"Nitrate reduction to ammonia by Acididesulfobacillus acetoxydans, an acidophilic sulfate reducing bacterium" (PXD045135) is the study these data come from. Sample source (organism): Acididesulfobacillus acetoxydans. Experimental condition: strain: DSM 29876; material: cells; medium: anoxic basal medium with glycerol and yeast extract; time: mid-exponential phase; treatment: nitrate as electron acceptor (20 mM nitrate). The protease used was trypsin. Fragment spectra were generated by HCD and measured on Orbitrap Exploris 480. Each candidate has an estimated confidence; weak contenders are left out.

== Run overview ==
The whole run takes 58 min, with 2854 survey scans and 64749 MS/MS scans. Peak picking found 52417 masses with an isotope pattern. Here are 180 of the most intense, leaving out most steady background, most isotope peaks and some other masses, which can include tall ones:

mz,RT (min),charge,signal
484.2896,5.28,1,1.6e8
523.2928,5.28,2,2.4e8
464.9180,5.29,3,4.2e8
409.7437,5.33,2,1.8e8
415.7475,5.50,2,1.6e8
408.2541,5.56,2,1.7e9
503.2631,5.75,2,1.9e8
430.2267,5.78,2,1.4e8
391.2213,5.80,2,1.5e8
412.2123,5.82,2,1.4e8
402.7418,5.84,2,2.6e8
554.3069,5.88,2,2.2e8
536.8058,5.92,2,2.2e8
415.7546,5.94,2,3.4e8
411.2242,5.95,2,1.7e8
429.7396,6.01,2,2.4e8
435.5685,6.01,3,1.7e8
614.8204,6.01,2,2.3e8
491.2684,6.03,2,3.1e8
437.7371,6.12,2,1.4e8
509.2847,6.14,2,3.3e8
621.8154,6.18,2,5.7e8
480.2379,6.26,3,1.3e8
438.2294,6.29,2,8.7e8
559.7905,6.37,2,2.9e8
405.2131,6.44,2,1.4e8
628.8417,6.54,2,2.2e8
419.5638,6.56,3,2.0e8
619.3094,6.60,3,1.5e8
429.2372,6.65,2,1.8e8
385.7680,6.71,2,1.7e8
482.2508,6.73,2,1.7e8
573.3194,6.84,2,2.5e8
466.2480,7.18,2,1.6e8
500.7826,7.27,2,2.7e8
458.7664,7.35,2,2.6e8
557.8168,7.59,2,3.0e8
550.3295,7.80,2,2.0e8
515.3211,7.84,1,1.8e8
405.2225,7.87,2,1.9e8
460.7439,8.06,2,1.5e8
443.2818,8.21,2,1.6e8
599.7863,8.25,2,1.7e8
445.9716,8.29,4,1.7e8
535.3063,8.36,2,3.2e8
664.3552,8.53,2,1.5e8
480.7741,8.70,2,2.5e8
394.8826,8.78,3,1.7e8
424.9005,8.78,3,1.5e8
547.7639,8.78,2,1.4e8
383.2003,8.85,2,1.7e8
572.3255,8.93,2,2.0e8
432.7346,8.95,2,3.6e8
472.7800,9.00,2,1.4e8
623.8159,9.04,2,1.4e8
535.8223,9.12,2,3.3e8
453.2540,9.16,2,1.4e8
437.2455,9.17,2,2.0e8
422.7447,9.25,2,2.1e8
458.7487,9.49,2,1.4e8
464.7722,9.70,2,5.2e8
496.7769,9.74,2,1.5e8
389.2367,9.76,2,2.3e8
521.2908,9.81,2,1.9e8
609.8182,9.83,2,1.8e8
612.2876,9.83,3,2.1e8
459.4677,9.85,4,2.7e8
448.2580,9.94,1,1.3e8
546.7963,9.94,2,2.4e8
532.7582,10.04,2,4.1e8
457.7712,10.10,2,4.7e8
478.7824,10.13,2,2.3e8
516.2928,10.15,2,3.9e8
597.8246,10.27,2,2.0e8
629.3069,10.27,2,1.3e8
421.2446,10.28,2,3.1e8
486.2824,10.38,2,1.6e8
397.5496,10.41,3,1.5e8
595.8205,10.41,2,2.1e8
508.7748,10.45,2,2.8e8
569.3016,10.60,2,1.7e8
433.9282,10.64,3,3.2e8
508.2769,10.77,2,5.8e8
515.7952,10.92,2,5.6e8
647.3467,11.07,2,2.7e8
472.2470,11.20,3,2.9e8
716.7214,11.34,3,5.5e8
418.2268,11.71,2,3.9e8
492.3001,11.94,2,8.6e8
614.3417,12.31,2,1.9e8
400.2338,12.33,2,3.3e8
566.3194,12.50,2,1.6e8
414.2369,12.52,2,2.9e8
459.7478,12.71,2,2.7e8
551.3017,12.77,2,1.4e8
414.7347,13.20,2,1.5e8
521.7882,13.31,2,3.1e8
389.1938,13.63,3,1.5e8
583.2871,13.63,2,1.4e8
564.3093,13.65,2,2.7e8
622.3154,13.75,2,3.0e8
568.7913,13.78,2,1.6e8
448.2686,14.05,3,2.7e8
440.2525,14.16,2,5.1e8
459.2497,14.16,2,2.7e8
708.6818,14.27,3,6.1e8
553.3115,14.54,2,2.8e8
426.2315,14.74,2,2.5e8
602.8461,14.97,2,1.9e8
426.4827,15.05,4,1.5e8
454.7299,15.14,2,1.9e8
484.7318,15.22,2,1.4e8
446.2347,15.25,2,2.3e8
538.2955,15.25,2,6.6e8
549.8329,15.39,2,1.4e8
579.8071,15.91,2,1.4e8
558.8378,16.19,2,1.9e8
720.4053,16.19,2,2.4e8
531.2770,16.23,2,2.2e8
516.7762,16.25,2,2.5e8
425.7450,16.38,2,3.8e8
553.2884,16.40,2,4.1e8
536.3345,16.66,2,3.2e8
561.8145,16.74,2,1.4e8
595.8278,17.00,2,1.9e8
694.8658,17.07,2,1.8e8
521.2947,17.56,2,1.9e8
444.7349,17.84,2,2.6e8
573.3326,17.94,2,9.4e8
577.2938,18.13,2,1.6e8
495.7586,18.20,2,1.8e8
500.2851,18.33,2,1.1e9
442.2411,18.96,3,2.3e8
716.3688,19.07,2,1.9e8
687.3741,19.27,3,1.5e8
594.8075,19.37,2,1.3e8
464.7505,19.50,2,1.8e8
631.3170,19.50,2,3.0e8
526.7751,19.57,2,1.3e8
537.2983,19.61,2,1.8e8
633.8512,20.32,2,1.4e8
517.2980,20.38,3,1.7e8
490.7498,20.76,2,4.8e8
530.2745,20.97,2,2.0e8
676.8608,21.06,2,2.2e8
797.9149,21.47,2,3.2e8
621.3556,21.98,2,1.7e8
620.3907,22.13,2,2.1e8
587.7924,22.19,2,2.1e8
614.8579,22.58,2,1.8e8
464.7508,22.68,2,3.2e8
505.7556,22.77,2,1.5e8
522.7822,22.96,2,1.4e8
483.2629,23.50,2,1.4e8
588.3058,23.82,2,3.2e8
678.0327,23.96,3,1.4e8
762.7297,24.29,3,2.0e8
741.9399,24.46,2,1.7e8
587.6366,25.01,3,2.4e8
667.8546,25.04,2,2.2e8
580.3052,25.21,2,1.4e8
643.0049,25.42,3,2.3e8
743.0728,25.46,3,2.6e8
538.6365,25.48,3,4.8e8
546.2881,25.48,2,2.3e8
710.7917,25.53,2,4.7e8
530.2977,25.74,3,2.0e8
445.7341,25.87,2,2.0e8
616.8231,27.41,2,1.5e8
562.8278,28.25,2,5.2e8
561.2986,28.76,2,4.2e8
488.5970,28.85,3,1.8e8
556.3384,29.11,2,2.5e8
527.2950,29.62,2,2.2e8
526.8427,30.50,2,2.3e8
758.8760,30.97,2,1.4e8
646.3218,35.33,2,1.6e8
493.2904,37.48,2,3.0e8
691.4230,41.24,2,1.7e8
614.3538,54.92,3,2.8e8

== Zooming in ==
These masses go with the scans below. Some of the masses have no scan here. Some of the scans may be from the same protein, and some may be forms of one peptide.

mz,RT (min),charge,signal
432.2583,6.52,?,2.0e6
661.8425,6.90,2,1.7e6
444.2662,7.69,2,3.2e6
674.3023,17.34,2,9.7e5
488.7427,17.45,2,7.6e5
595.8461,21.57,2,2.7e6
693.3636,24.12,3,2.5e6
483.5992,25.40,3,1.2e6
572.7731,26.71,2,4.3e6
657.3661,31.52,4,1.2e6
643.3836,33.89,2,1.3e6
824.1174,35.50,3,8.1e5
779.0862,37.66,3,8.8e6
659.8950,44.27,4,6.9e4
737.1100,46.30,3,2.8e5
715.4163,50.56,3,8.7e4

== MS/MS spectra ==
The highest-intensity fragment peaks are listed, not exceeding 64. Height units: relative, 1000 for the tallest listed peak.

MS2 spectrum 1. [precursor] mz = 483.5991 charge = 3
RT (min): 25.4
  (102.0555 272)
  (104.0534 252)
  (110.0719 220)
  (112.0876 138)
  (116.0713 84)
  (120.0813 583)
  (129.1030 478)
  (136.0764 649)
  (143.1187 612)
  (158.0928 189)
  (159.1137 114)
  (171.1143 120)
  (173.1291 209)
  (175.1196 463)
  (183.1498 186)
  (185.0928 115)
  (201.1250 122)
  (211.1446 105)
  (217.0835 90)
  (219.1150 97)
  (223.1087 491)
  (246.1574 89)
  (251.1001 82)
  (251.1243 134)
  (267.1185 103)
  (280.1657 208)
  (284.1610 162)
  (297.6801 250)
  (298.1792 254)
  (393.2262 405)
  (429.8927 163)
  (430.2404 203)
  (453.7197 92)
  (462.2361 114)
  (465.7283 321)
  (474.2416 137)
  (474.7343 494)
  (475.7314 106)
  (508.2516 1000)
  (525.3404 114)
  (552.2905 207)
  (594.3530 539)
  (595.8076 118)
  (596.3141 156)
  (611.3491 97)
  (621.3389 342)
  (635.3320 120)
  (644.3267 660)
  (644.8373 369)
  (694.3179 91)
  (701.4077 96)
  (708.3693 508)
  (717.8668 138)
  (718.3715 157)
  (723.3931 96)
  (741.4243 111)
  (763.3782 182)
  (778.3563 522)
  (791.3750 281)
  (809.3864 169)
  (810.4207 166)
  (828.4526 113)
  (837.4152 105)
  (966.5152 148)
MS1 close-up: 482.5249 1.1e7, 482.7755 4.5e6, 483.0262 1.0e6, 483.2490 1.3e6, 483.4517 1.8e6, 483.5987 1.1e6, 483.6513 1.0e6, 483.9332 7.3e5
Candidates, best first:
  KLPSVSESLDFAR (very high)
Fragment assignments:
  (102.0555 272) <imm. E>
  (104.0534 252) <?>
  (110.0719 220) <?>
  (112.0876 138) <imm. R-NH3>
  (116.0713 84) <?>
  (120.0813 583) <imm. F>
  (129.1030 478) <?>
  (136.0764 649) <?>
  (143.1187 612) <?>
  (158.0928 189) <y(1)-NH3>
  (159.1137 114) <?>
  (171.1143 120) <?>
  (173.1291 209) <?>
  (175.1196 463) <y(1)>
  (183.1498 186) <?>
  (185.0928 115) <?>
  (201.1250 122) <?>
  (211.1446 105) <?>
  (217.0835 90) <?>
  (219.1150 97) <?>
  (223.1087 491) <?>
  (246.1574 89) <y(2)>
  (251.1001 82) <?>
  (251.1243 134) <?>
  (267.1185 103) <?>
  (280.1657 208) <?>
  (284.1610 162) <internal PSV>
  (297.6801 250) <?>
  (298.1792 254) <b(6)-NH3++>
  (393.2262 405) <y(3)>
  (429.8927 163) <?>
  (430.2404 203) <?>
  (453.7197 92) <y(8)-H2O++>
  (462.2361 114) <?>
  (465.7283 321) <?>
  (474.2416 137) <?>
  (474.7343 494) <?>
  (475.7314 106) <?>
  (508.2516 1000) <y(4)>
  (525.3404 114) <b(5)>
  (552.2905 207) <?>
  (594.3530 539) <?>
  (595.8076 118) <?>
  (596.3141 156) <?>
  (611.3491 97) <?>
  (621.3389 342) <y(5)>
  (635.3320 120) <?>
  (644.3267 660) <?>
  (644.8373 369) <?>
  (694.3179 91) <?>
  (701.4077 96) <?>
  (708.3693 508) <y(6)>
  (717.8668 138) <?>
  (718.3715 157) <?>
  (723.3931 96) <?>
  (741.4243 111) <b(7)>
  (763.3782 182) <?>
  (778.3563 522) <?>
  (791.3750 281) <?>
  (809.3864 169) <?>
  (810.4207 166) <?>
  (828.4526 113) <b(8)>
  (837.4152 105) <y(7)>
  (966.5152 148) <?>

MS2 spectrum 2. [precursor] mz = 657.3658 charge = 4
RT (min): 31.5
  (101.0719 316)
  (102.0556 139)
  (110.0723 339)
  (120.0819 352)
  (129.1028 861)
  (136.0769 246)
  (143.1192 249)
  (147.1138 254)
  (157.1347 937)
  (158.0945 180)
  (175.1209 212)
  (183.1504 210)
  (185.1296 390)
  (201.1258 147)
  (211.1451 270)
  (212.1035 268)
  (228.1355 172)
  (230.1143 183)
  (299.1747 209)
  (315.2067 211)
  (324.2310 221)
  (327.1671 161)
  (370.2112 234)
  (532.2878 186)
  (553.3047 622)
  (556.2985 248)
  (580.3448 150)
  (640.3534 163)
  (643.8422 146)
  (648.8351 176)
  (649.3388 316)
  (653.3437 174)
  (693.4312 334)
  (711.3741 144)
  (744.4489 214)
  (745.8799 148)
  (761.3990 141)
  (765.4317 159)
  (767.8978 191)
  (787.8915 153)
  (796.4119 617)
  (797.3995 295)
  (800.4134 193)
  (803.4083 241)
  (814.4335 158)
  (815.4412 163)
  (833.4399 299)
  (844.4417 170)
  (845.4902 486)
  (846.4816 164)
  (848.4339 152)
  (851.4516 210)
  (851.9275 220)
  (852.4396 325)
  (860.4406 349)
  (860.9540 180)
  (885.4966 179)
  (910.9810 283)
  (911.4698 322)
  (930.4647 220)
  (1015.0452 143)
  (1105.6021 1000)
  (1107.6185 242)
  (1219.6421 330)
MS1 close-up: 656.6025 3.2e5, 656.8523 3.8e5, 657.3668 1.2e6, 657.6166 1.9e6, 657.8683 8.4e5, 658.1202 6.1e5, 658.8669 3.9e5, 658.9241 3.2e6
Candidates, best first:
  ALNAPILLTQGDSLNPYTQAELKR (very high)
Fragment assignments:
  (101.0719 316) <imm. Q>
  (102.0556 139) <imm. E>
  (110.0723 339) <?>
  (120.0819 352) <?>
  (129.1028 861) <?>
  (136.0769 246) <imm. Y>
  (143.1192 249) <?>
  (147.1138 254) <?>
  (157.1347 937) <a(2)>
  (158.0945 180) <y(1)-NH3>
  (175.1209 212) <y(1)>
  (183.1504 210) <internal PI-CO>
  (185.1296 390) <b(2)>
  (201.1258 147) <internal SL>
  (211.1451 270) <internal PI>
  (212.1035 268) <internal NP>
  (228.1355 172) <internal LN>
  (230.1143 183) <internal TQ>
  (299.1747 209) <b(3)>
  (315.2067 211) <?>
  (324.2310 221) <internal PIL>
  (327.1671 161) <?>
  (370.2112 234) <b(4)>
  (532.2878 186) <?>
  (553.3047 622) <y(9)++>
  (556.2985 248) <?>
  (580.3448 150) <b(6)>
  (640.3534 163) <?>
  (643.8422 146) <?>
  (648.8351 176) <?>
  (649.3388 316) <?>
  (653.3437 174) <?>
  (693.4312 334) <b(7)>
  (711.3741 144) <?>
  (744.4489 214) <y(6)>
  (745.8799 148) <?>
  (761.3990 141) <?>
  (765.4317 159) <?>
  (767.8978 191) <y(13)++>
  (787.8915 153) <y(14)-NH3++>
  (796.4119 617) <y(14)++>
  (797.3995 295) <?>
  (800.4134 193) <?>
  (803.4083 241) <?>
  (814.4335 158) <?>
  (815.4412 163) <?>
  (833.4399 299) <?>
  (844.4417 170) <?>
  (845.4902 486) <y(7)>
  (846.4816 164) <?>
  (848.4339 152) <?>
  (851.4516 210) <y(15)-H2O++>
  (851.9275 220) <y(15)-NH3++>
  (852.4396 325) <?>
  (860.4406 349) <y(15)++>
  (860.9540 180) <?>
  (885.4966 179) <?>
  (910.9810 283) <y(16)++>
  (911.4698 322) <?>
  (930.4647 220) <?>
  (1015.0452 143) <y(18)-H2O++>
  (1105.6021 1000) <y(9)>
  (1107.6185 242) <?>
  (1219.6421 330) <y(10)>

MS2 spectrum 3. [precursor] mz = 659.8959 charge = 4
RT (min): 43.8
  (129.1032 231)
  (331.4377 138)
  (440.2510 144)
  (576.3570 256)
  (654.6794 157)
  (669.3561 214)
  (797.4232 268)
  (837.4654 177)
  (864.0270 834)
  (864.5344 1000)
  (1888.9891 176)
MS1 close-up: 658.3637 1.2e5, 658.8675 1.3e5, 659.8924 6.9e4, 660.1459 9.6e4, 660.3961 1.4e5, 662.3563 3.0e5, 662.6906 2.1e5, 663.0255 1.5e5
Candidates, best first:
  QQLALDQLPGTLAVLLKYPKDLAK (low)
Fragment assignments:
  (129.1032 231) <y(1)-H2O>
  (331.4377 138) <?>
  (440.2510 144) <internal PGTLA>
  (576.3570 256) <y(16)+++>
  (654.6794 157) <?>
  (669.3561 214) <b(6)>
  (797.4232 268) <b(7)>
  (837.4654 177) <?>
  (864.0270 834) <y(16)++>
  (864.5344 1000) <y(16)++ 13C>
  (1888.9891 176) <?>

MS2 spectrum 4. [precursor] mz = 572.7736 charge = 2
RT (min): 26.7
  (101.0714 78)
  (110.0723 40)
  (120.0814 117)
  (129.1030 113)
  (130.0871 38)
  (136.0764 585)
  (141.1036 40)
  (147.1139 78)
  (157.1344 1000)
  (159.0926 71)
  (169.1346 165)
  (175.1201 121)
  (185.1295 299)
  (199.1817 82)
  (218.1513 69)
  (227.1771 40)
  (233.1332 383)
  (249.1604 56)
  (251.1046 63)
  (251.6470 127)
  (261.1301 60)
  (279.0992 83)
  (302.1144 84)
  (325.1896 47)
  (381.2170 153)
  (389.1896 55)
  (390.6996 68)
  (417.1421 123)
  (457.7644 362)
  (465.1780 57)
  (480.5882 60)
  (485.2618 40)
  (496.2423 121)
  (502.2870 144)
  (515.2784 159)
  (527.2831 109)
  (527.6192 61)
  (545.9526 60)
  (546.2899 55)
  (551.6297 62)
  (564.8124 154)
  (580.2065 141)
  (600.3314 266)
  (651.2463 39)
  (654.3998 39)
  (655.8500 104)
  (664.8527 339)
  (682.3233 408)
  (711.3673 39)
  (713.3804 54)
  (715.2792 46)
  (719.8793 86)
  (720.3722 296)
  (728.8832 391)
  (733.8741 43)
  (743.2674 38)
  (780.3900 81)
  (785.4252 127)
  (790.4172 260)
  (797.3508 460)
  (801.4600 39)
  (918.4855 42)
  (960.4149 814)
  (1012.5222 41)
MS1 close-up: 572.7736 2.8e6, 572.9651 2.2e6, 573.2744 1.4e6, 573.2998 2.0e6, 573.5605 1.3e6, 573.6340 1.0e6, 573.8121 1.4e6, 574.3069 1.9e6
Candidates, best first:
  ALYDWDYAK (very high)
Fragment assignments:
  (101.0714 78) <?>
  (110.0723 40) <?>
  (120.0814 117) <?>
  (129.1030 113) <y(1)-H2O>
  (130.0871 38) <y(1)-NH3>
  (136.0764 585) <imm. Y>
  (141.1036 40) <?>
  (147.1139 78) <y(1)>
  (157.1344 1000) <a(2)>
  (159.0926 71) <imm. W>
  (169.1346 165) <?>
  (175.1201 121) <?>
  (185.1295 299) <b(2)>
  (199.1817 82) <?>
  (218.1513 69) <y(2)>
  (227.1771 40) <?>
  (233.1332 383) <?>
  (249.1604 56) <?>
  (251.1046 63) <internal YD-CO>
  (251.6470 127) <?>
  (261.1301 60) <?>
  (279.0992 83) <internal YD>
  (302.1144 84) <internal DW>
  (325.1896 47) <?>
  (381.2170 153) <y(3)>
  (389.1896 55) <?>
  (390.6996 68) <?>
  (417.1421 123) <internal DWD>
  (457.7644 362) <?>
  (465.1780 57) <internal YDW>
  (480.5882 60) <?>
  (485.2618 40) <?>
  (496.2423 121) <y(4)>
  (502.2870 144) <?>
  (515.2784 159) <?>
  (527.2831 109) <?>
  (527.6192 61) <?>
  (545.9526 60) <?>
  (546.2899 55) <?>
  (551.6297 62) <?>
  (564.8124 154) <?>
  (580.2065 141) <internal YDWD>
  (600.3314 266) <?>
  (651.2463 39) <?>
  (654.3998 39) <?>
  (655.8500 104) <?>
  (664.8527 339) <?>
  (682.3233 408) <y(5)>
  (711.3673 39) <?>
  (713.3804 54) <?>
  (715.2792 46) <?>
  (719.8793 86) <?>
  (720.3722 296) <?>
  (728.8832 391) <?>
  (733.8741 43) <?>
  (743.2674 38) <?>
  (780.3900 81) <?>
  (785.4252 127) <?>
  (790.4172 260) <?>
  (797.3508 460) <y(6)>
  (801.4600 39) <?>
  (918.4855 42) <?>
  (960.4149 814) <y(7)>
  (1012.5222 41) <?>

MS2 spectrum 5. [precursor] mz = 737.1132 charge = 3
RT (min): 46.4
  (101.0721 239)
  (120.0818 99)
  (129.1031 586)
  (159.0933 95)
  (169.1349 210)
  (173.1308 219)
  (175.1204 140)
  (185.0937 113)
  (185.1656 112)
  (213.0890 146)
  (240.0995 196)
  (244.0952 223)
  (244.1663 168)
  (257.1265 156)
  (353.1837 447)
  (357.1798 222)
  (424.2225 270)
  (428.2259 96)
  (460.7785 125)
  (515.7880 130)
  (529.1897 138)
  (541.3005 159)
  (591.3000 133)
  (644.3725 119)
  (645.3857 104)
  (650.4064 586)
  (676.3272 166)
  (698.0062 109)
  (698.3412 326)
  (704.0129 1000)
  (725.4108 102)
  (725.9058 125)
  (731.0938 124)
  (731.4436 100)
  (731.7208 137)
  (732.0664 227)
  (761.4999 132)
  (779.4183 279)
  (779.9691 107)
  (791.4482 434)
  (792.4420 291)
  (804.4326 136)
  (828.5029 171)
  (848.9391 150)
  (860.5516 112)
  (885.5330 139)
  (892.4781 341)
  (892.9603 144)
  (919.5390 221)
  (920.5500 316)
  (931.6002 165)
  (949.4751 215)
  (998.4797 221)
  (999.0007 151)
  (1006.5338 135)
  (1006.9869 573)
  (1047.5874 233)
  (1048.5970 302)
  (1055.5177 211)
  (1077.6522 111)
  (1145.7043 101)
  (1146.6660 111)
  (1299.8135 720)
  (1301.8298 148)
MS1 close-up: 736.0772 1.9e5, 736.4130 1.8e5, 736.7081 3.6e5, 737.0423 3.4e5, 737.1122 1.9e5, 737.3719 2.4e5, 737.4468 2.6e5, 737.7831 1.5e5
Candidates, best first:
  QQLALDQLPGTLAVLLKYPK (high)
Fragment assignments:
  (101.0721 239) <a(1)>
  (120.0818 99) <?>
  (129.1031 586) <y(1)-H2O>
  (159.0933 95) <?>
  (169.1349 210) <?>
  (173.1308 219) <?>
  (175.1204 140) <?>
  (185.0937 113) <?>
  (185.1656 112) <?>
  (213.0890 146) <?>
  (240.0995 196) <b(2)-NH3>
  (244.0952 223) <?>
  (244.1663 168) <y(2)>
  (257.1265 156) <b(2)>
  (353.1837 447) <b(3)-NH3>
  (357.1798 222) <internal LDQ>
  (424.2225 270) <b(4)-NH3>
  (428.2259 96) <?>
  (460.7785 125) <?>
  (515.7880 130) <?>
  (529.1897 138) <?>
  (541.3005 159) <?>
  (591.3000 133) <?>
  (644.3725 119) <?>
  (645.3857 104) <?>
  (650.4064 586) <y(12)++>
  (676.3272 166) <?>
  (698.0062 109) <?>
  (698.3412 326) <?>
  (704.0129 1000) <?>
  (725.4108 102) <?>
  (725.9058 125) <?>
  (731.0938 124) <prec-H2O+++>
  (731.4436 100) <?>
  (731.7208 137) <?>
  (732.0664 227) <?>
  (761.4999 132) <y(6)>
  (779.4183 279) <b(7)-H2O>
  (779.9691 107) <?>
  (791.4482 434) <?>
  (792.4420 291) <?>
  (804.4326 136) <?>
  (828.5029 171) <y(15)++>
  (848.9391 150) <?>
  (860.5516 112) <y(7)>
  (885.5330 139) <?>
  (892.4781 341) <b(8)-H2O>
  (892.9603 144) <?>
  (919.5390 221) <?>
  (920.5500 316) <y(17)++>
  (931.6002 165) <y(8)>
  (949.4751 215) <?>
  (998.4797 221) <?>
  (999.0007 151) <?>
  (1006.5338 135) <?>
  (1006.9869 573) <?>
  (1047.5874 233) <?>
  (1048.5970 302) <?>
  (1055.5177 211) <?>
  (1077.6522 111) <?>
  (1145.7043 101) <?>
  (1146.6660 111) <?>
  (1299.8135 720) <y(12)>
  (1301.8298 148) <?>
Probably mixed in: VPDNSDMMTAVQKFENLLR (3+, m/z 736.70): y(1) 175.1204, y(5) 644.3725, y(6) 791.4482, y(7) 919.5390, y(9) 1146.6660

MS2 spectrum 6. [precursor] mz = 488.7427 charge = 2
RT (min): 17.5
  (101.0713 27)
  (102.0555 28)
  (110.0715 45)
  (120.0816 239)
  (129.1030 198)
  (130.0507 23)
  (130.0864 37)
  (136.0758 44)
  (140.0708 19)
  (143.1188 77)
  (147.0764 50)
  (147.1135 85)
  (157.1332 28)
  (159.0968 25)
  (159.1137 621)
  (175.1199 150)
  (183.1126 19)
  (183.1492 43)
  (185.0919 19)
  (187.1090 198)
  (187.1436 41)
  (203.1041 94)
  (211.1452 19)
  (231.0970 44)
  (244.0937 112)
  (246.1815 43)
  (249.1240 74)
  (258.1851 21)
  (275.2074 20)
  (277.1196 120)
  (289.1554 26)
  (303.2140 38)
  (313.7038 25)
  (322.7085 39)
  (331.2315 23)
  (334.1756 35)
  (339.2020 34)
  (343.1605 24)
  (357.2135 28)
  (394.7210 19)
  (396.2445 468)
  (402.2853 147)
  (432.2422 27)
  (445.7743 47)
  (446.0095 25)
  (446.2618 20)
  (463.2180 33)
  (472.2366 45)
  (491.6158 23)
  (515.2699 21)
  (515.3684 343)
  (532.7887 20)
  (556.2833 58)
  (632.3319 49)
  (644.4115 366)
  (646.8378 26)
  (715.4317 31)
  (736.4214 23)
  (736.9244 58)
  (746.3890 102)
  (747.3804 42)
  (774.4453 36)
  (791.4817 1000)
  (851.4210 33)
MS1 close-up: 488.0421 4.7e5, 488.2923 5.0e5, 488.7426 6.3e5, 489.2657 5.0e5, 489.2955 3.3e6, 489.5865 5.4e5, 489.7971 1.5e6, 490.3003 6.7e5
Candidates, best first:
  TENWDAIK (high)
Fragment assignments:
  (101.0713 27) <?>
  (102.0555 28) <imm. E>
  (110.0715 45) <?>
  (120.0816 239) <?>
  (129.1030 198) <y(1)-H2O>
  (130.0507 23) <?>
  (130.0864 37) <y(1)-NH3>
  (136.0758 44) <?>
  (140.0708 19) <?>
  (143.1188 77) <?>
  (147.0764 50) <?>
  (147.1135 85) <y(1)>
  (157.1332 28) <?>
  (159.0968 25) <?>
  (159.1137 621) <?>
  (175.1199 150) <?>
  (183.1126 19) <?>
  (183.1492 43) <?>
  (185.0919 19) <?>
  (187.1090 198) <?>
  (187.1436 41) <?>
  (203.1041 94) <a(2)>
  (211.1452 19) <?>
  (231.0970 44) <b(2)>
  (244.0937 112) <?>
  (246.1815 43) <?>
  (249.1240 74) <?>
  (258.1851 21) <?>
  (275.2074 20) <?>
  (277.1196 120) <?>
  (289.1554 26) <?>
  (303.2140 38) <?>
  (313.7038 25) <?>
  (322.7085 39) <?>
  (331.2315 23) <y(3)>
  (334.1756 35) <?>
  (339.2020 34) <?>
  (343.1605 24) <?>
  (357.2135 28) <?>
  (394.7210 19) <?>
  (396.2445 468) <?>
  (402.2853 147) <?>
  (432.2422 27) <?>
  (445.7743 47) <?>
  (446.0095 25) <?>
  (446.2618 20) <y(4)>
  (463.2180 33) <?>
  (472.2366 45) <?>
  (491.6158 23) <?>
  (515.2699 21) <?>
  (515.3684 343) <?>
  (532.7887 20) <?>
  (556.2833 58) <?>
  (632.3319 49) <y(5)>
  (644.4115 366) <?>
  (646.8378 26) <?>
  (715.4317 31) <?>
  (736.4214 23) <?>
  (736.9244 58) <?>
  (746.3890 102) <y(6)>
  (747.3804 42) <?>
  (774.4453 36) <?>
  (791.4817 1000) <?>
  (851.4210 33) <?>
Probably mixed in: SVFEIVKR (2+, m/z 489.29): y(1) 175.1199, b(2) 187.1090, y(2) 303.2140, b(3) 334.1756, y(3) 402.2853, b(4) 463.2180, y(4) 515.3684, y(5) 644.4115, y(6) 791.4817

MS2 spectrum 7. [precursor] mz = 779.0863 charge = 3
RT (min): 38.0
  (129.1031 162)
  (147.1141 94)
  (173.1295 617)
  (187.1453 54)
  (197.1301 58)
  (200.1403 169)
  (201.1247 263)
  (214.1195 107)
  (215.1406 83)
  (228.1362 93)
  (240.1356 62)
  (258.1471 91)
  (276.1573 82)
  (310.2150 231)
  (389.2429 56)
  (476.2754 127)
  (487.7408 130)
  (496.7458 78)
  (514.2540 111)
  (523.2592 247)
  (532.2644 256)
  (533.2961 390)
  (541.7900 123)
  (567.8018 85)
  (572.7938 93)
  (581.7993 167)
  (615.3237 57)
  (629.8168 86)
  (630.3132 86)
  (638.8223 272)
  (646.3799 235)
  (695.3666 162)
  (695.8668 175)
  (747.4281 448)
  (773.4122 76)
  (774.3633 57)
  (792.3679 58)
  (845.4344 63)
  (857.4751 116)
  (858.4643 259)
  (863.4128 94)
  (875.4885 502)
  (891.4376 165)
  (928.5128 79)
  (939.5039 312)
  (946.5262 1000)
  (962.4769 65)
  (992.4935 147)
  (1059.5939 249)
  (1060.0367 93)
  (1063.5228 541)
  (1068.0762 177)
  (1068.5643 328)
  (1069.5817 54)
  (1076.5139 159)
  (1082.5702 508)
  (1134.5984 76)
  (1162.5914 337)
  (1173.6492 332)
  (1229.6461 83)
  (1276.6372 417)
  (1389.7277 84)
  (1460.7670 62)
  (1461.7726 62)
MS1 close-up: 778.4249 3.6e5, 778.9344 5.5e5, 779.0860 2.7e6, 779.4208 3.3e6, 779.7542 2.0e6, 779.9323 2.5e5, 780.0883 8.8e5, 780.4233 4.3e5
Candidates, best first:
  SLGGSDRFATAVNIAQTLGSLEK (very high)
Fragment assignments:
  (129.1031 162) <y(1)-H2O>
  (147.1141 94) <y(1)>
  (173.1295 617) <a(2)>
  (187.1453 54) <internal TL-CO>
  (197.1301 58) <internal TL-H2O>
  (200.1403 169) <internal NI-CO>
  (201.1247 263) <b(2)>
  (214.1195 107) <internal VN>
  (215.1406 83) <internal TL>
  (228.1362 93) <internal NI>
  (240.1356 62) <b(3)-H2O>
  (258.1471 91) <b(3)>
  (276.1573 82) <y(2)>
  (310.2150 231) <?>
  (389.2429 56) <y(3)>
  (476.2754 127) <y(4)>
  (487.7408 130) <b(10)-H2O++>
  (496.7458 78) <b(10)++>
  (514.2540 111) <?>
  (523.2592 247) <b(11)-H2O++>
  (532.2644 256) <b(11)++>
  (533.2961 390) <y(5)>
  (541.7900 123) <?>
  (567.8018 85) <?>
  (572.7938 93) <b(12)-H2O++>
  (581.7993 167) <b(12)++>
  (615.3237 57) <?>
  (629.8168 86) <b(13)-H2O++>
  (630.3132 86) <b(13)-NH3++>
  (638.8223 272) <b(13)++>
  (646.3799 235) <y(6)>
  (695.3666 162) <b(14)++>
  (695.8668 175) <b(14)++ 13C>
  (747.4281 448) <y(7)>
  (773.4122 76) <prec-NH3+++>
  (774.3633 57) <?>
  (792.3679 58) <?>
  (845.4344 63) <b(17)++>
  (857.4751 116) <y(8)-H2O>
  (858.4643 259) <y(8)-NH3>
  (863.4128 94) <?>
  (875.4885 502) <y(8)>
  (891.4376 165) <b(9)>
  (928.5128 79) <y(9)-H2O>
  (939.5039 312) <?>
  (946.5262 1000) <y(9)>
  (962.4769 65) <?>
  (992.4935 147) <b(10)>
  (1059.5939 249) <?>
  (1060.0367 93) <?>
  (1063.5228 541) <b(11)>
  (1068.0762 177) <y(21)++>
  (1068.5643 328) <?>
  (1069.5817 54) <?>
  (1076.5139 159) <?>
  (1082.5702 508) <?>
  (1134.5984 76) <a(12)>
  (1162.5914 337) <b(12)>
  (1173.6492 332) <y(11)>
  (1229.6461 83) <?>
  (1276.6372 417) <b(13)>
  (1389.7277 84) <b(14)>
  (1460.7670 62) <b(15)>
  (1461.7726 62) <b(15) 13C>

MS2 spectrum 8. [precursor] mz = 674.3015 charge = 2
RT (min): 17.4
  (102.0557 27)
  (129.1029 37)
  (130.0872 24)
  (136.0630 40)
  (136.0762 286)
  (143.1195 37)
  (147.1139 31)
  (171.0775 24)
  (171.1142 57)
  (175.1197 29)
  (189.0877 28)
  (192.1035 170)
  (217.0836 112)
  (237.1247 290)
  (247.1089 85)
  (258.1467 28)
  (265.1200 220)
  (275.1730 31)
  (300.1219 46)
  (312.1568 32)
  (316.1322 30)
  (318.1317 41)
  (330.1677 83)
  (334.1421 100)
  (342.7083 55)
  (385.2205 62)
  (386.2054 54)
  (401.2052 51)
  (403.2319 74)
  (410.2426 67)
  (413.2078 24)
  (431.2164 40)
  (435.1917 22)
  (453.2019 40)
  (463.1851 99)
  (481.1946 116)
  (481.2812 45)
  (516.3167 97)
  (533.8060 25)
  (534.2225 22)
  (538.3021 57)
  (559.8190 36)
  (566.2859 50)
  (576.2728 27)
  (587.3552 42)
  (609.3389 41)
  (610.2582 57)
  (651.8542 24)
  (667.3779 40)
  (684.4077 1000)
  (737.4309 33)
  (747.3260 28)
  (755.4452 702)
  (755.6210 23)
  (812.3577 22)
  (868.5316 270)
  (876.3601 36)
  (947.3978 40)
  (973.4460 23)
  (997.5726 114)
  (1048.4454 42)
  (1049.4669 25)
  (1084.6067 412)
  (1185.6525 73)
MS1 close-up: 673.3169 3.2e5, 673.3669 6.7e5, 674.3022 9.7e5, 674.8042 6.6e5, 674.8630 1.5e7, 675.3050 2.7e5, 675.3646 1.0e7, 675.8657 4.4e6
Candidates, best first:
  VAETAEDM[Oxidation]FYR (high)
Fragment assignments:
  (102.0557 27) <imm. E>
  (129.1029 37) <?>
  (130.0872 24) <?>
  (136.0630 40) <?>
  (136.0762 286) <imm. Y>
  (143.1195 37) <a(2)>
  (147.1139 31) <?>
  (171.0775 24) <?>
  (171.1142 57) <b(2)>
  (175.1197 29) <y(1)>
  (189.0877 28) <?>
  (192.1035 170) <?>
  (217.0836 112) <?>
  (237.1247 290) <?>
  (247.1089 85) <?>
  (258.1467 28) <?>
  (265.1200 220) <?>
  (275.1730 31) <?>
  (300.1219 46) <?>
  (312.1568 32) <?>
  (316.1322 30) <?>
  (318.1317 41) <?>
  (330.1677 83) <?>
  (334.1421 100) <?>
  (342.7083 55) <?>
  (385.2205 62) <?>
  (386.2054 54) <?>
  (401.2052 51) <b(4)>
  (403.2319 74) <?>
  (410.2426 67) <?>
  (413.2078 24) <?>
  (431.2164 40) <?>
  (435.1917 22) <?>
  (453.2019 40) <?>
  (463.1851 99) <?>
  (481.1946 116) <?>
  (481.2812 45) <?>
  (516.3167 97) <?>
  (533.8060 25) <?>
  (534.2225 22) <?>
  (538.3021 57) <?>
  (559.8190 36) <?>
  (566.2859 50) <?>
  (576.2728 27) <?>
  (587.3552 42) <?>
  (609.3389 41) <?>
  (610.2582 57) <?>
  (651.8542 24) <?>
  (667.3779 40) <?>
  (684.4077 1000) <?>
  (737.4309 33) <?>
  (747.3260 28) <?>
  (755.4452 702) <?>
  (755.6210 23) <?>
  (812.3577 22) <y(6)-CH4SO>
  (868.5316 270) <?>
  (876.3601 36) <y(6)>
  (947.3978 40) <y(7)>
  (973.4460 23) <?>
  (997.5726 114) <?>
  (1048.4454 42) <y(8)>
  (1049.4669 25) <?>
  (1084.6067 412) <?>
  (1185.6525 73) <?>
Probably mixed in: YTSEIAPALQQK (2+, m/z 674.86): y(1) 147.1139, b(2) 265.1200, y(2) 275.1730, y(3) 403.2319, b(4) 481.1946, y(4) 516.3167, y(5) 587.3552, y(6) 684.4077, y(7) 755.4452, y(8) 868.5316, y(9) 997.5726, y(10) 1084.6067, y(11) 1185.6525

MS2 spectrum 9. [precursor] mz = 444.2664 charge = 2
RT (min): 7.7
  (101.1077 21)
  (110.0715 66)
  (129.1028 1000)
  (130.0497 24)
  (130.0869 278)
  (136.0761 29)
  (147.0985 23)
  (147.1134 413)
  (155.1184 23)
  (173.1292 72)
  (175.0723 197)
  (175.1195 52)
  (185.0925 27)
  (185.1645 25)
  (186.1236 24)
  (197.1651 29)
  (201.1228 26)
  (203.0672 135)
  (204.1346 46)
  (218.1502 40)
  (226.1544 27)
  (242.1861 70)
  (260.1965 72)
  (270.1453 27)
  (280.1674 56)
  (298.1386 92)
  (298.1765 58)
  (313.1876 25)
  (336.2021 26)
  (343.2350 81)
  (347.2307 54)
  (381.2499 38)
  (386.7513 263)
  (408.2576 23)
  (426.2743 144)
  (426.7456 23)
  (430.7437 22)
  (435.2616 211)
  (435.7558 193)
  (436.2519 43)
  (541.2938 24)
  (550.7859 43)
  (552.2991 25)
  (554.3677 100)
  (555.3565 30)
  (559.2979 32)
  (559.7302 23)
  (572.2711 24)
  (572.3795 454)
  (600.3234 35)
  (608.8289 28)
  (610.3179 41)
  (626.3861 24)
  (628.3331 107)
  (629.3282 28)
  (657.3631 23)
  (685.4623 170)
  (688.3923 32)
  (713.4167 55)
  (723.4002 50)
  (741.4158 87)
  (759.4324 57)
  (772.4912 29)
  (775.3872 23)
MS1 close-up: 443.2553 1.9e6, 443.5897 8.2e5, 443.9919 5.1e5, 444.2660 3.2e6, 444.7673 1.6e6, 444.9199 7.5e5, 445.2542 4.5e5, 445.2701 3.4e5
Candidates, best first:
  DSLKPSLK (moderate)
  DSIKPSLK (very low)
Fragment assignments, taking the likeliest candidate:
  (101.1077 21) <imm. K>
  (110.0715 66) <?>
  (129.1028 1000) <y(1)-H2O>
  (130.0497 24) <?>
  (130.0869 278) <y(1)-NH3>
  (136.0761 29) <?>
  (147.0985 23) <?>
  (147.1134 413) <y(1)>
  (155.1184 23) <?>
  (173.1292 72) <internal SL-CO>
  (175.0723 197) <a(2)>
  (175.1195 52) <?>
  (185.0925 27) <internal PS>
  (185.1645 25) <?>
  (186.1236 24) <?>
  (197.1651 29) <?>
  (201.1228 26) <internal SL>
  (203.0672 135) <b(2)>
  (204.1346 46) <?>
  (218.1502 40) <?>
  (226.1544 27) <internal KP>
  (242.1861 70) <y(2)-H2O>
  (260.1965 72) <y(2)>
  (270.1453 27) <?>
  (280.1674 56) <internal PSL-H2O>
  (298.1386 92) <b(3)-H2O>
  (298.1765 58) <internal PSL>
  (313.1876 25) <internal KPS>
  (336.2021 26) <?>
  (343.2350 81) <y(6)++>
  (347.2307 54) <y(3)>
  (381.2499 38) <?>
  (386.7513 263) <y(7)++>
  (408.2576 23) <?>
  (426.2743 144) <y(4)-H2O>
  (426.7456 23) <?>
  (430.7437 22) <?>
  (435.2616 211) <prec-H2O++>
  (435.7558 193) <prec-NH3++>
  (436.2519 43) <?>
  (541.2938 24) <b(5)>
  (550.7859 43) <?>
  (552.2991 25) <?>
  (554.3677 100) <y(5)-H2O>
  (555.3565 30) <y(5)-NH3>
  (559.2979 32) <?>
  (559.7302 23) <?>
  (572.2711 24) <?>
  (572.3795 454) <y(5)>
  (600.3234 35) <?>
  (608.8289 28) <?>
  (610.3179 41) <b(6)-H2O>
  (626.3861 24) <?>
  (628.3331 107) <b(6)>
  (629.3282 28) <?>
  (657.3631 23) <?>
  (685.4623 170) <y(6)>
  (688.3923 32) <?>
  (713.4167 55) <a(7)>
  (723.4002 50) <b(7)-H2O>
  (741.4158 87) <b(7)>
  (759.4324 57) <?>
  (772.4912 29) <y(7)>
  (775.3872 23) <?>

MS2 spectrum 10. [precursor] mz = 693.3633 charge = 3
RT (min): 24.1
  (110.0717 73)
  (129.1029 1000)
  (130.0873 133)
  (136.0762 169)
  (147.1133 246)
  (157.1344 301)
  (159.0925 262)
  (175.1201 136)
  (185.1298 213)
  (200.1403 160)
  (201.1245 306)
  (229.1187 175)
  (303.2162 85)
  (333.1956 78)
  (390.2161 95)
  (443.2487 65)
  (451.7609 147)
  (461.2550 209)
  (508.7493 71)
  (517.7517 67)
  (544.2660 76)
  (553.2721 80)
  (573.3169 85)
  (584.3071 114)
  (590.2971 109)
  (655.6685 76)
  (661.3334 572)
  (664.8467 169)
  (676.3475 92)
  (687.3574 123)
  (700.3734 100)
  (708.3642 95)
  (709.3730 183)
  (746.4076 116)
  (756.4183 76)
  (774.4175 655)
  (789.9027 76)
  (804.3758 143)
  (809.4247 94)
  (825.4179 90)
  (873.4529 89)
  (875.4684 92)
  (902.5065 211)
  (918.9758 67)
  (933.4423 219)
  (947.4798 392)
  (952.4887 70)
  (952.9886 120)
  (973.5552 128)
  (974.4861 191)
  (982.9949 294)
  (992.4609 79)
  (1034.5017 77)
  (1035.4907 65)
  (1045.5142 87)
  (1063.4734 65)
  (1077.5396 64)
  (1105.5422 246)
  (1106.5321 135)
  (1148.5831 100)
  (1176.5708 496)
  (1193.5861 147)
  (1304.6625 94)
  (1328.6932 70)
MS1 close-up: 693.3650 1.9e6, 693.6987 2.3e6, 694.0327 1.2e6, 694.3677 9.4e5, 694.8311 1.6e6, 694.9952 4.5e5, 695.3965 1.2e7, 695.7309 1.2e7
Candidates, best first:
  LAGQDRYETAAKIAEAGWK (very high)
Fragment assignments:
  (110.0717 73) <?>
  (129.1029 1000) <y(1)-H2O>
  (130.0873 133) <y(1)-NH3>
  (136.0762 169) <imm. Y>
  (147.1133 246) <y(1)>
  (157.1344 301) <a(2)>
  (159.0925 262) <imm. W>
  (175.1201 136) <?>
  (185.1298 213) <b(2)>
  (200.1403 160) <internal AK>
  (201.1245 306) <?>
  (229.1187 175) <?>
  (303.2162 85) <?>
  (333.1956 78) <y(2)>
  (390.2161 95) <y(3)>
  (443.2487 65) <y(8)-NH3++>
  (451.7609 147) <y(8)++>
  (461.2550 209) <y(4)>
  (508.7493 71) <b(9)-H2O++>
  (517.7517 67) <b(9)++>
  (544.2660 76) <b(10)-H2O++>
  (553.2721 80) <b(10)++>
  (573.3169 85) <y(11)++>
  (584.3071 114) <?>
  (590.2971 109) <y(5)>
  (655.6685 76) <y(18)+++>
  (661.3334 572) <y(6)>
  (664.8467 169) <?>
  (676.3475 92) <?>
  (687.3574 123) <prec-H2O+++>
  (700.3734 100) <b(13)-H2O++>
  (708.3642 95) <?>
  (709.3730 183) <b(13)++>
  (746.4076 116) <?>
  (756.4183 76) <y(7)-H2O>
  (774.4175 655) <y(7)>
  (789.9027 76) <?>
  (804.3758 143) <?>
  (809.4247 94) <b(15)++>
  (825.4179 90) <?>
  (873.4529 89) <b(17)++>
  (875.4684 92) <?>
  (902.5065 211) <y(8)>
  (918.9758 67) <y(16)++>
  (933.4423 219) <b(8)>
  (947.4798 392) <y(17)++>
  (952.4887 70) <?>
  (952.9886 120) <?>
  (973.5552 128) <y(9)>
  (974.4861 191) <y(18)-NH3++>
  (982.9949 294) <y(18)++>
  (992.4609 79) <?>
  (1034.5017 77) <b(9)>
  (1035.4907 65) <?>
  (1045.5142 87) <?>
  (1063.4734 65) <?>
  (1077.5396 64) <a(10)>
  (1105.5422 246) <b(10)>
  (1106.5321 135) <?>
  (1148.5831 100) <a(11)>
  (1176.5708 496) <b(11)>
  (1193.5861 147) <?>
  (1304.6625 94) <b(12)>
  (1328.6932 70) <?>

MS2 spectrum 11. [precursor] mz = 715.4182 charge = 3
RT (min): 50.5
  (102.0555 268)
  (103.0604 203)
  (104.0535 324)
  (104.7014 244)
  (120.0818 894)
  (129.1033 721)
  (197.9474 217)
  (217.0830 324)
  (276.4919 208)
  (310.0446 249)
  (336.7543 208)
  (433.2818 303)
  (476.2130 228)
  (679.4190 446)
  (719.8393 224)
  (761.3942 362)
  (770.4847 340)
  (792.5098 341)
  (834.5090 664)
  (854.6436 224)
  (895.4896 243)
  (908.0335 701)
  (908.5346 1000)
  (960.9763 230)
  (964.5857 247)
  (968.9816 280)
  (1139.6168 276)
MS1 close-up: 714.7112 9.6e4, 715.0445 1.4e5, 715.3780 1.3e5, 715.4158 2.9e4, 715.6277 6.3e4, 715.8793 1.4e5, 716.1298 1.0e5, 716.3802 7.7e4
Candidates, best first:
  TDLFGAEFLLARPLLQAIR (low)
Fragment assignments:
  (102.0555 268) <imm. E>
  (103.0604 203) <?>
  (104.0535 324) <?>
  (104.7014 244) <?>
  (120.0818 894) <imm. F>
  (129.1033 721) <?>
  (197.9474 217) <?>
  (217.0830 324) <b(2)>
  (276.4919 208) <?>
  (310.0446 249) <?>
  (336.7543 208) <?>
  (433.2818 303) <?>
  (476.2130 228) <?>
  (679.4190 446) <?>
  (719.8393 224) <?>
  (761.3942 362) <?>
  (770.4847 340) <y(13)++>
  (792.5098 341) <?>
  (834.5090 664) <y(15)++>
  (854.6436 224) <?>
  (895.4896 243) <?>
  (908.0335 701) <y(16)++>
  (908.5346 1000) <y(16)++ 13C>
  (960.9763 230) <?>
  (964.5857 247) <y(17)++>
  (968.9816 280) <?>
  (1139.6168 276) <?>

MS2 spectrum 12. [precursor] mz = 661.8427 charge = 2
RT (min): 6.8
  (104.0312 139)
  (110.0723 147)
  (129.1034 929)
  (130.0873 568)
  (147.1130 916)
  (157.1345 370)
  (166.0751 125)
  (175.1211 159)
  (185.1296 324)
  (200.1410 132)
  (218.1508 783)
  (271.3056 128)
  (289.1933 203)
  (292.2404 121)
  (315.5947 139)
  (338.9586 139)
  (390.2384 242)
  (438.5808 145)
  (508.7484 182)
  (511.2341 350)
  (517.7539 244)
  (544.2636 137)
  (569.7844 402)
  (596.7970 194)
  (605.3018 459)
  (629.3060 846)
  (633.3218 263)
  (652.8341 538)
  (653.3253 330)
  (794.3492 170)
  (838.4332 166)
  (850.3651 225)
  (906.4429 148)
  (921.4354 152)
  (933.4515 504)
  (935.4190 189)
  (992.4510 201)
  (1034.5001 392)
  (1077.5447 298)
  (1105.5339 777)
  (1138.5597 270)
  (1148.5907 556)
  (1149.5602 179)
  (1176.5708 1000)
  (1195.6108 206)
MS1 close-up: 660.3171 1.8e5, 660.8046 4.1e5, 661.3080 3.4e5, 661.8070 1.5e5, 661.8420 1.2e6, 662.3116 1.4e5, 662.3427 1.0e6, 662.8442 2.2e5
Relative to scan 10, the neutral mass is about 755.40 Da lighter. The peaks in common include that scan's b(2), b(8), b(9), b(9)++, b(10), b(11) and y(1). Shifted by that mass, divided by the ion's charge: scan 10's y(9) to 218.1508 (y(2) here), y(17)++ to 569.7844 (y(10)++ here), y(18)++ to 605.3018 (y(11)++ here).
Candidates, best first:
  LAGQDRYETAAK (very high)
Fragment assignments:
  (104.0312 139) <?>
  (110.0723 147) <?>
  (129.1034 929) <y(1)-H2O>
  (130.0873 568) <y(1)-NH3>
  (147.1130 916) <y(1)>
  (157.1345 370) <a(2)>
  (166.0751 125) <?>
  (175.1211 159) <?>
  (185.1296 324) <b(2)>
  (200.1410 132) <y(2)-H2O>
  (218.1508 783) <y(2)>
  (271.3056 128) <?>
  (289.1933 203) <y(3)>
  (292.2404 121) <?>
  (315.5947 139) <?>
  (338.9586 139) <?>
  (390.2384 242) <y(4)>
  (438.5808 145) <?>
  (508.7484 182) <b(9)-H2O++>
  (511.2341 350) <?>
  (517.7539 244) <b(9)++>
  (544.2636 137) <b(10)-H2O++>
  (569.7844 402) <y(10)++>
  (596.7970 194) <y(11)-NH3++>
  (605.3018 459) <y(11)++>
  (629.3060 846) <?>
  (633.3218 263) <?>
  (652.8341 538) <prec-H2O++>
  (653.3253 330) <prec-NH3++>
  (794.3492 170) <?>
  (838.4332 166) <?>
  (850.3651 225) <?>
  (906.4429 148) <?>
  (921.4354 152) <?>
  (933.4515 504) <b(8)>
  (935.4190 189) <?>
  (992.4510 201) <?>
  (1034.5001 392) <b(9)>
  (1077.5447 298) <a(10)>
  (1105.5339 777) <b(10)>
  (1138.5597 270) <y(10)>
  (1148.5907 556) <?>
  (1149.5602 179) <?>
  (1176.5708 1000) <b(11)>
  (1195.6108 206) <?>

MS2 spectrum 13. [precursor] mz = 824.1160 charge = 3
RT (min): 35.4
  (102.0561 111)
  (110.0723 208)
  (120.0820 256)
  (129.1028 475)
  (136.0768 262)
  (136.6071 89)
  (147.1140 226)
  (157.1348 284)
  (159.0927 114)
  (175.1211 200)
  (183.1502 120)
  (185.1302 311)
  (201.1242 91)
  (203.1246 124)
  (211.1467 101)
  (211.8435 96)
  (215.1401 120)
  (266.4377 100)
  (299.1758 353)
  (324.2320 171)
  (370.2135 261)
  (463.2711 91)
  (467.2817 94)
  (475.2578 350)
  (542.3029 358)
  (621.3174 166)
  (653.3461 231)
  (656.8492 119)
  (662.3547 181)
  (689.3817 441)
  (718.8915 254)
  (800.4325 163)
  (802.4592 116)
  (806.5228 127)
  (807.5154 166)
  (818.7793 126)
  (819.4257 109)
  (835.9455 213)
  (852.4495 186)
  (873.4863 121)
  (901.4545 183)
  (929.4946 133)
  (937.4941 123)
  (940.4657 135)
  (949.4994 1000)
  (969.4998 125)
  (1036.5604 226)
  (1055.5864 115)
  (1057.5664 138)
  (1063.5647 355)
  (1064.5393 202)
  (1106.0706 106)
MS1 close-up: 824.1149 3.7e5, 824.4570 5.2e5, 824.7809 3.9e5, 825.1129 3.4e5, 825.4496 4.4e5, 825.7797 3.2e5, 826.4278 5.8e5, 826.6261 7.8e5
Against scan 2, the neutral mass is about 156.11 Da lighter. Recurring here: that scan's b(2), b(3) and b(4). Shifted by that mass, divided by the ion's charge: scan 2's y(7) to 689.3817 (y(6) here), y(9) to 949.4994 (y(8) here), y(9)++ to 475.2578 (y(8)++ here).
Candidates, best first:
  ALNAPILLTQGDSLNPYTQAELK (high)
Fragment assignments:
  (102.0561 111) <imm. E>
  (110.0723 208) <?>
  (120.0820 256) <?>
  (129.1028 475) <y(1)-H2O>
  (136.0768 262) <imm. Y>
  (136.6071 89) <?>
  (147.1140 226) <y(1)>
  (157.1348 284) <a(2)>
  (159.0927 114) <?>
  (175.1211 200) <?>
  (183.1502 120) <?>
  (185.1302 311) <b(2)>
  (201.1242 91) <?>
  (203.1246 124) <?>
  (211.1467 101) <?>
  (211.8435 96) <?>
  (215.1401 120) <?>
  (266.4377 100) <?>
  (299.1758 353) <b(3)>
  (324.2320 171) <internal PIL>
  (370.2135 261) <b(4)>
  (463.2711 91) <?>
  (467.2817 94) <?>
  (475.2578 350) <y(8)++>
  (542.3029 358) <?>
  (621.3174 166) <?>
  (653.3461 231) <?>
  (656.8492 119) <?>
  (662.3547 181) <?>
  (689.3817 441) <y(6)>
  (718.8915 254) <?>
  (800.4325 163) <?>
  (802.4592 116) <?>
  (806.5228 127) <b(8)>
  (807.5154 166) <?>
  (818.7793 126) <?>
  (819.4257 109) <?>
  (835.9455 213) <?>
  (852.4495 186) <y(7)>
  (873.4863 121) <?>
  (901.4545 183) <?>
  (929.4946 133) <?>
  (937.4941 123) <y(17)-NH3++>
  (940.4657 135) <?>
  (949.4994 1000) <y(8)>
  (969.4998 125) <?>
  (1036.5604 226) <?>
  (1055.5864 115) <?>
  (1057.5664 138) <?>
  (1063.5647 355) <y(9)>
  (1064.5393 202) <?>
  (1106.0706 106) <?>

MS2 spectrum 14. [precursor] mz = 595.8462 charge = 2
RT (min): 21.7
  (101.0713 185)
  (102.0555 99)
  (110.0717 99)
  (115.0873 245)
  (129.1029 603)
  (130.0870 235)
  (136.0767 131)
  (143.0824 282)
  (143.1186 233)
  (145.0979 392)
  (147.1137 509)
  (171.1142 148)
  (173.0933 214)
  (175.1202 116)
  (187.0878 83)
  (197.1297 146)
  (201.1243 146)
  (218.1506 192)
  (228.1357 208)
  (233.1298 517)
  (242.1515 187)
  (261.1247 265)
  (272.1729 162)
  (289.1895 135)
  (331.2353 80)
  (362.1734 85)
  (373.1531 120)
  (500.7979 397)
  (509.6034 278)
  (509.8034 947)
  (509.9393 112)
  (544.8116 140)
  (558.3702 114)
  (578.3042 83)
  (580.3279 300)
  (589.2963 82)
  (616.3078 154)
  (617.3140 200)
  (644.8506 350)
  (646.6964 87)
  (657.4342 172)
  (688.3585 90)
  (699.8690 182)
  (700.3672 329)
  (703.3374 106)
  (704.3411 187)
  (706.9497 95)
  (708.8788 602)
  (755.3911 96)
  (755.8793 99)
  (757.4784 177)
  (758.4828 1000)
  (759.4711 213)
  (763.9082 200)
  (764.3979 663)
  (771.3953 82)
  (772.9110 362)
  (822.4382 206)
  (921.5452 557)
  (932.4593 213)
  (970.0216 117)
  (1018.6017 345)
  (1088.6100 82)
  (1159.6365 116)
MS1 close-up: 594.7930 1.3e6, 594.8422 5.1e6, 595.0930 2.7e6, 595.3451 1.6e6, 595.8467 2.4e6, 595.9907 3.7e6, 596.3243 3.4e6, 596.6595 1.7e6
Candidates, best first:
  TAPYTVQVAIK (very high)
Fragment assignments:
  (101.0713 185) <imm. Q>
  (102.0555 99) <?>
  (110.0717 99) <?>
  (115.0873 245) <?>
  (129.1029 603) <y(1)-H2O>
  (130.0870 235) <y(1)-NH3>
  (136.0767 131) <imm. Y>
  (143.0824 282) <?>
  (143.1186 233) <?>
  (145.0979 392) <a(2)>
  (147.1137 509) <y(1)>
  (171.1142 148) <?>
  (173.0933 214) <b(2)>
  (175.1202 116) <?>
  (187.0878 83) <?>
  (197.1297 146) <?>
  (201.1243 146) <?>
  (218.1506 192) <?>
  (228.1357 208) <?>
  (233.1298 517) <?>
  (242.1515 187) <a(3)>
  (261.1247 265) <?>
  (272.1729 162) <?>
  (289.1895 135) <?>
  (331.2353 80) <y(3)>
  (362.1734 85) <internal PYT>
  (373.1531 120) <?>
  (500.7979 397) <y(9)-H2O++>
  (509.6034 278) <?>
  (509.8034 947) <y(9)++>
  (509.9393 112) <?>
  (544.8116 140) <?>
  (558.3702 114) <y(5)>
  (578.3042 83) <?>
  (580.3279 300) <?>
  (589.2963 82) <?>
  (616.3078 154) <?>
  (617.3140 200) <?>
  (644.8506 350) <?>
  (646.6964 87) <?>
  (657.4342 172) <y(6)>
  (688.3585 90) <?>
  (699.8690 182) <?>
  (700.3672 329) <?>
  (703.3374 106) <?>
  (704.3411 187) <?>
  (706.9497 95) <?>
  (708.8788 602) <?>
  (755.3911 96) <?>
  (755.8793 99) <?>
  (757.4784 177) <?>
  (758.4828 1000) <y(7)>
  (759.4711 213) <?>
  (763.9082 200) <?>
  (764.3979 663) <?>
  (771.3953 82) <?>
  (772.9110 362) <?>
  (822.4382 206) <?>
  (921.5452 557) <y(8)>
  (932.4593 213) <?>
  (970.0216 117) <?>
  (1018.6017 345) <y(9)>
  (1088.6100 82) <?>
  (1159.6365 116) <?>

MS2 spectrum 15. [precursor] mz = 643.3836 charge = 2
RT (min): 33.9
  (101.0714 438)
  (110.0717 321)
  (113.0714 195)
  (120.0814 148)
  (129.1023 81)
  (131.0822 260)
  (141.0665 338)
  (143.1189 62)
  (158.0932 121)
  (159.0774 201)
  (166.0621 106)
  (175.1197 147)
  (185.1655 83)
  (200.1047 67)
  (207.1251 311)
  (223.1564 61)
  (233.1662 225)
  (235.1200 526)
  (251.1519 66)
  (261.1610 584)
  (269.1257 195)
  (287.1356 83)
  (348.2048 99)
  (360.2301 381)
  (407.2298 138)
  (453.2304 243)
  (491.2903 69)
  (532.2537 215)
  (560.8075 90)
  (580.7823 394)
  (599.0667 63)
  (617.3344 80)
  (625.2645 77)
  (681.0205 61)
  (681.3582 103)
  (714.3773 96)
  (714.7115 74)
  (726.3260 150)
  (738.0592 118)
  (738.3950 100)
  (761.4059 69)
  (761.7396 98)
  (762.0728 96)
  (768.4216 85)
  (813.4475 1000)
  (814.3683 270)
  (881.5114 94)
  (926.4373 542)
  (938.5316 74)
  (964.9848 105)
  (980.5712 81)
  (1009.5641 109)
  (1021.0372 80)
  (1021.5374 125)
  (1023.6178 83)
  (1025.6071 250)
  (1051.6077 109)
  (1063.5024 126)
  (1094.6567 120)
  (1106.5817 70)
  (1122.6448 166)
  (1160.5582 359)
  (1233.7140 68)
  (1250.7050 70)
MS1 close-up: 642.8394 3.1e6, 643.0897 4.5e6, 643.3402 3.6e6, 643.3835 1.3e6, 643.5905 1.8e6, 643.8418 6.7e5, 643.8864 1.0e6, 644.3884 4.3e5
Candidates, best first:
  IFVIPVEEAIR (very high)
Fragment assignments:
  (101.0714 438) <?>
  (110.0717 321) <?>
  (113.0714 195) <?>
  (120.0814 148) <imm. F>
  (129.1023 81) <?>
  (131.0822 260) <?>
  (141.0665 338) <?>
  (143.1189 62) <?>
  (158.0932 121) <y(1)-NH3>
  (159.0774 201) <?>
  (166.0621 106) <?>
  (175.1197 147) <y(1)>
  (185.1655 83) <?>
  (200.1047 67) <?>
  (207.1251 311) <?>
  (223.1564 61) <?>
  (233.1662 225) <a(2)>
  (235.1200 526) <?>
  (251.1519 66) <?>
  (261.1610 584) <b(2)>
  (269.1257 195) <?>
  (287.1356 83) <?>
  (348.2048 99) <?>
  (360.2301 381) <b(3)>
  (407.2298 138) <y(7)++>
  (453.2304 243) <?>
  (491.2903 69) <?>
  (532.2537 215) <?>
  (560.8075 90) <?>
  (580.7823 394) <?>
  (599.0667 63) <?>
  (617.3344 80) <y(5)>
  (625.2645 77) <?>
  (681.0205 61) <?>
  (681.3582 103) <?>
  (714.3773 96) <?>
  (714.7115 74) <?>
  (726.3260 150) <?>
  (738.0592 118) <?>
  (738.3950 100) <?>
  (761.4059 69) <?>
  (761.7396 98) <?>
  (762.0728 96) <?>
  (768.4216 85) <?>
  (813.4475 1000) <y(7)>
  (814.3683 270) <?>
  (881.5114 94) <?>
  (926.4373 542) <?>
  (938.5316 74) <?>
  (964.9848 105) <?>
  (980.5712 81) <?>
  (1009.5641 109) <?>
  (1021.0372 80) <?>
  (1021.5374 125) <?>
  (1023.6178 83) <?>
  (1025.6071 250) <y(9)>
  (1051.6077 109) <?>
  (1063.5024 126) <?>
  (1094.6567 120) <?>
  (1106.5817 70) <?>
  (1122.6448 166) <?>
  (1160.5582 359) <?>
  (1233.7140 68) <?>
  (1250.7050 70) <?>
Probably mixed in: GTQAAVLVDRFHIPHISTGDMFR (4+, m/z 642.84): b(2) 159.0774, b(3) 287.1356, y(3) 453.2304, y(6) 726.3260, y(9) 1063.5024, y(10) 1160.5582

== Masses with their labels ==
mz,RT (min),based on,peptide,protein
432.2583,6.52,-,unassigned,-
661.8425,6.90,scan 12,LAGQDRYETAAK,Cell wall binding repeat 2 (A0A8S0WA60)
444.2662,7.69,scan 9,DSLKPSLK (I or L uncertain),Cell wall binding repeat 2 (A0A8S0WA60)
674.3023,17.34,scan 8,VAETAEDM[Oxidation]FYR,Ribonucleoside-diphosphate reductase (A0A8S0VVS0)
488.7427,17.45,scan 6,TENWDAIK,AAA ATPase central domain protein (A0A8S0W3Q4)
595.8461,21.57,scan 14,TAPYTVQVAIK,Cell wall binding repeat 2 (A0A8S0WA60)
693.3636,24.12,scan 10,LAGQDRYETAAKIAEAGWK,Cell wall binding repeat 2 (A0A8S0WA60)
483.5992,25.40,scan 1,KLPSVSESLDFAR,AAA ATPase central domain protein (A0A8S0W3Q4)
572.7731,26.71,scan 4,ALYDWDYAK,AAA ATPase central domain protein (A0A8S0W3Q4)
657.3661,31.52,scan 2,ALNAPILLTQGDSLNPYTQAELKR,Cell wall binding repeat 2 (A0A8S0WA60)
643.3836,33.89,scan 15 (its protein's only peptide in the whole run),IFVIPVEEAIR,Nitrogen regulatory protein P-II (A0A8S0W8B0) (rests on one peptide)
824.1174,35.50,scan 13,ALNAPILLTQGDSLNPYTQAELK,Cell wall binding repeat 2 (A0A8S0WA60)
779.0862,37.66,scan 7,SLGGSDRFATAVNIAQTLGSLEK,Cell wall binding repeat 2 (A0A8S0WA60)
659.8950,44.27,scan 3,QQLALDQLPGTLAVLLKYPKDLAK (uncertain),"AAA ATPase central domain protein (A0A8S0W3Q4), if the peptide is right"
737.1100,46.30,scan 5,QQLALDQLPGTLAVLLKYPK,AAA ATPase central domain protein (A0A8S0W3Q4)
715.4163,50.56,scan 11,TDLFGAEFLLARPLLQAIR (uncertain),"AAA ATPase central domain protein (A0A8S0W3Q4), if the peptide is right"

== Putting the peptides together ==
- Scans 1, 4, 5 and 6: 4 peptides of AAA ATPase central domain protein (DEACI_2569, A0A8S0W3Q4). These scans cover residues 76-84, 94-101, 232-244 and 252-271 of its 294 residues. Scans 3 and 11 may belong here too.
- Scans 2, 7, 9, 10, 12, 13 and 14: 7 peptides of Cell wall binding repeat 2 (DEACI_2069, A0A8S0WA60). These scans cover residues 53-71, 99-122, 154-176, 222-229 and 802-812 of its 898 residues.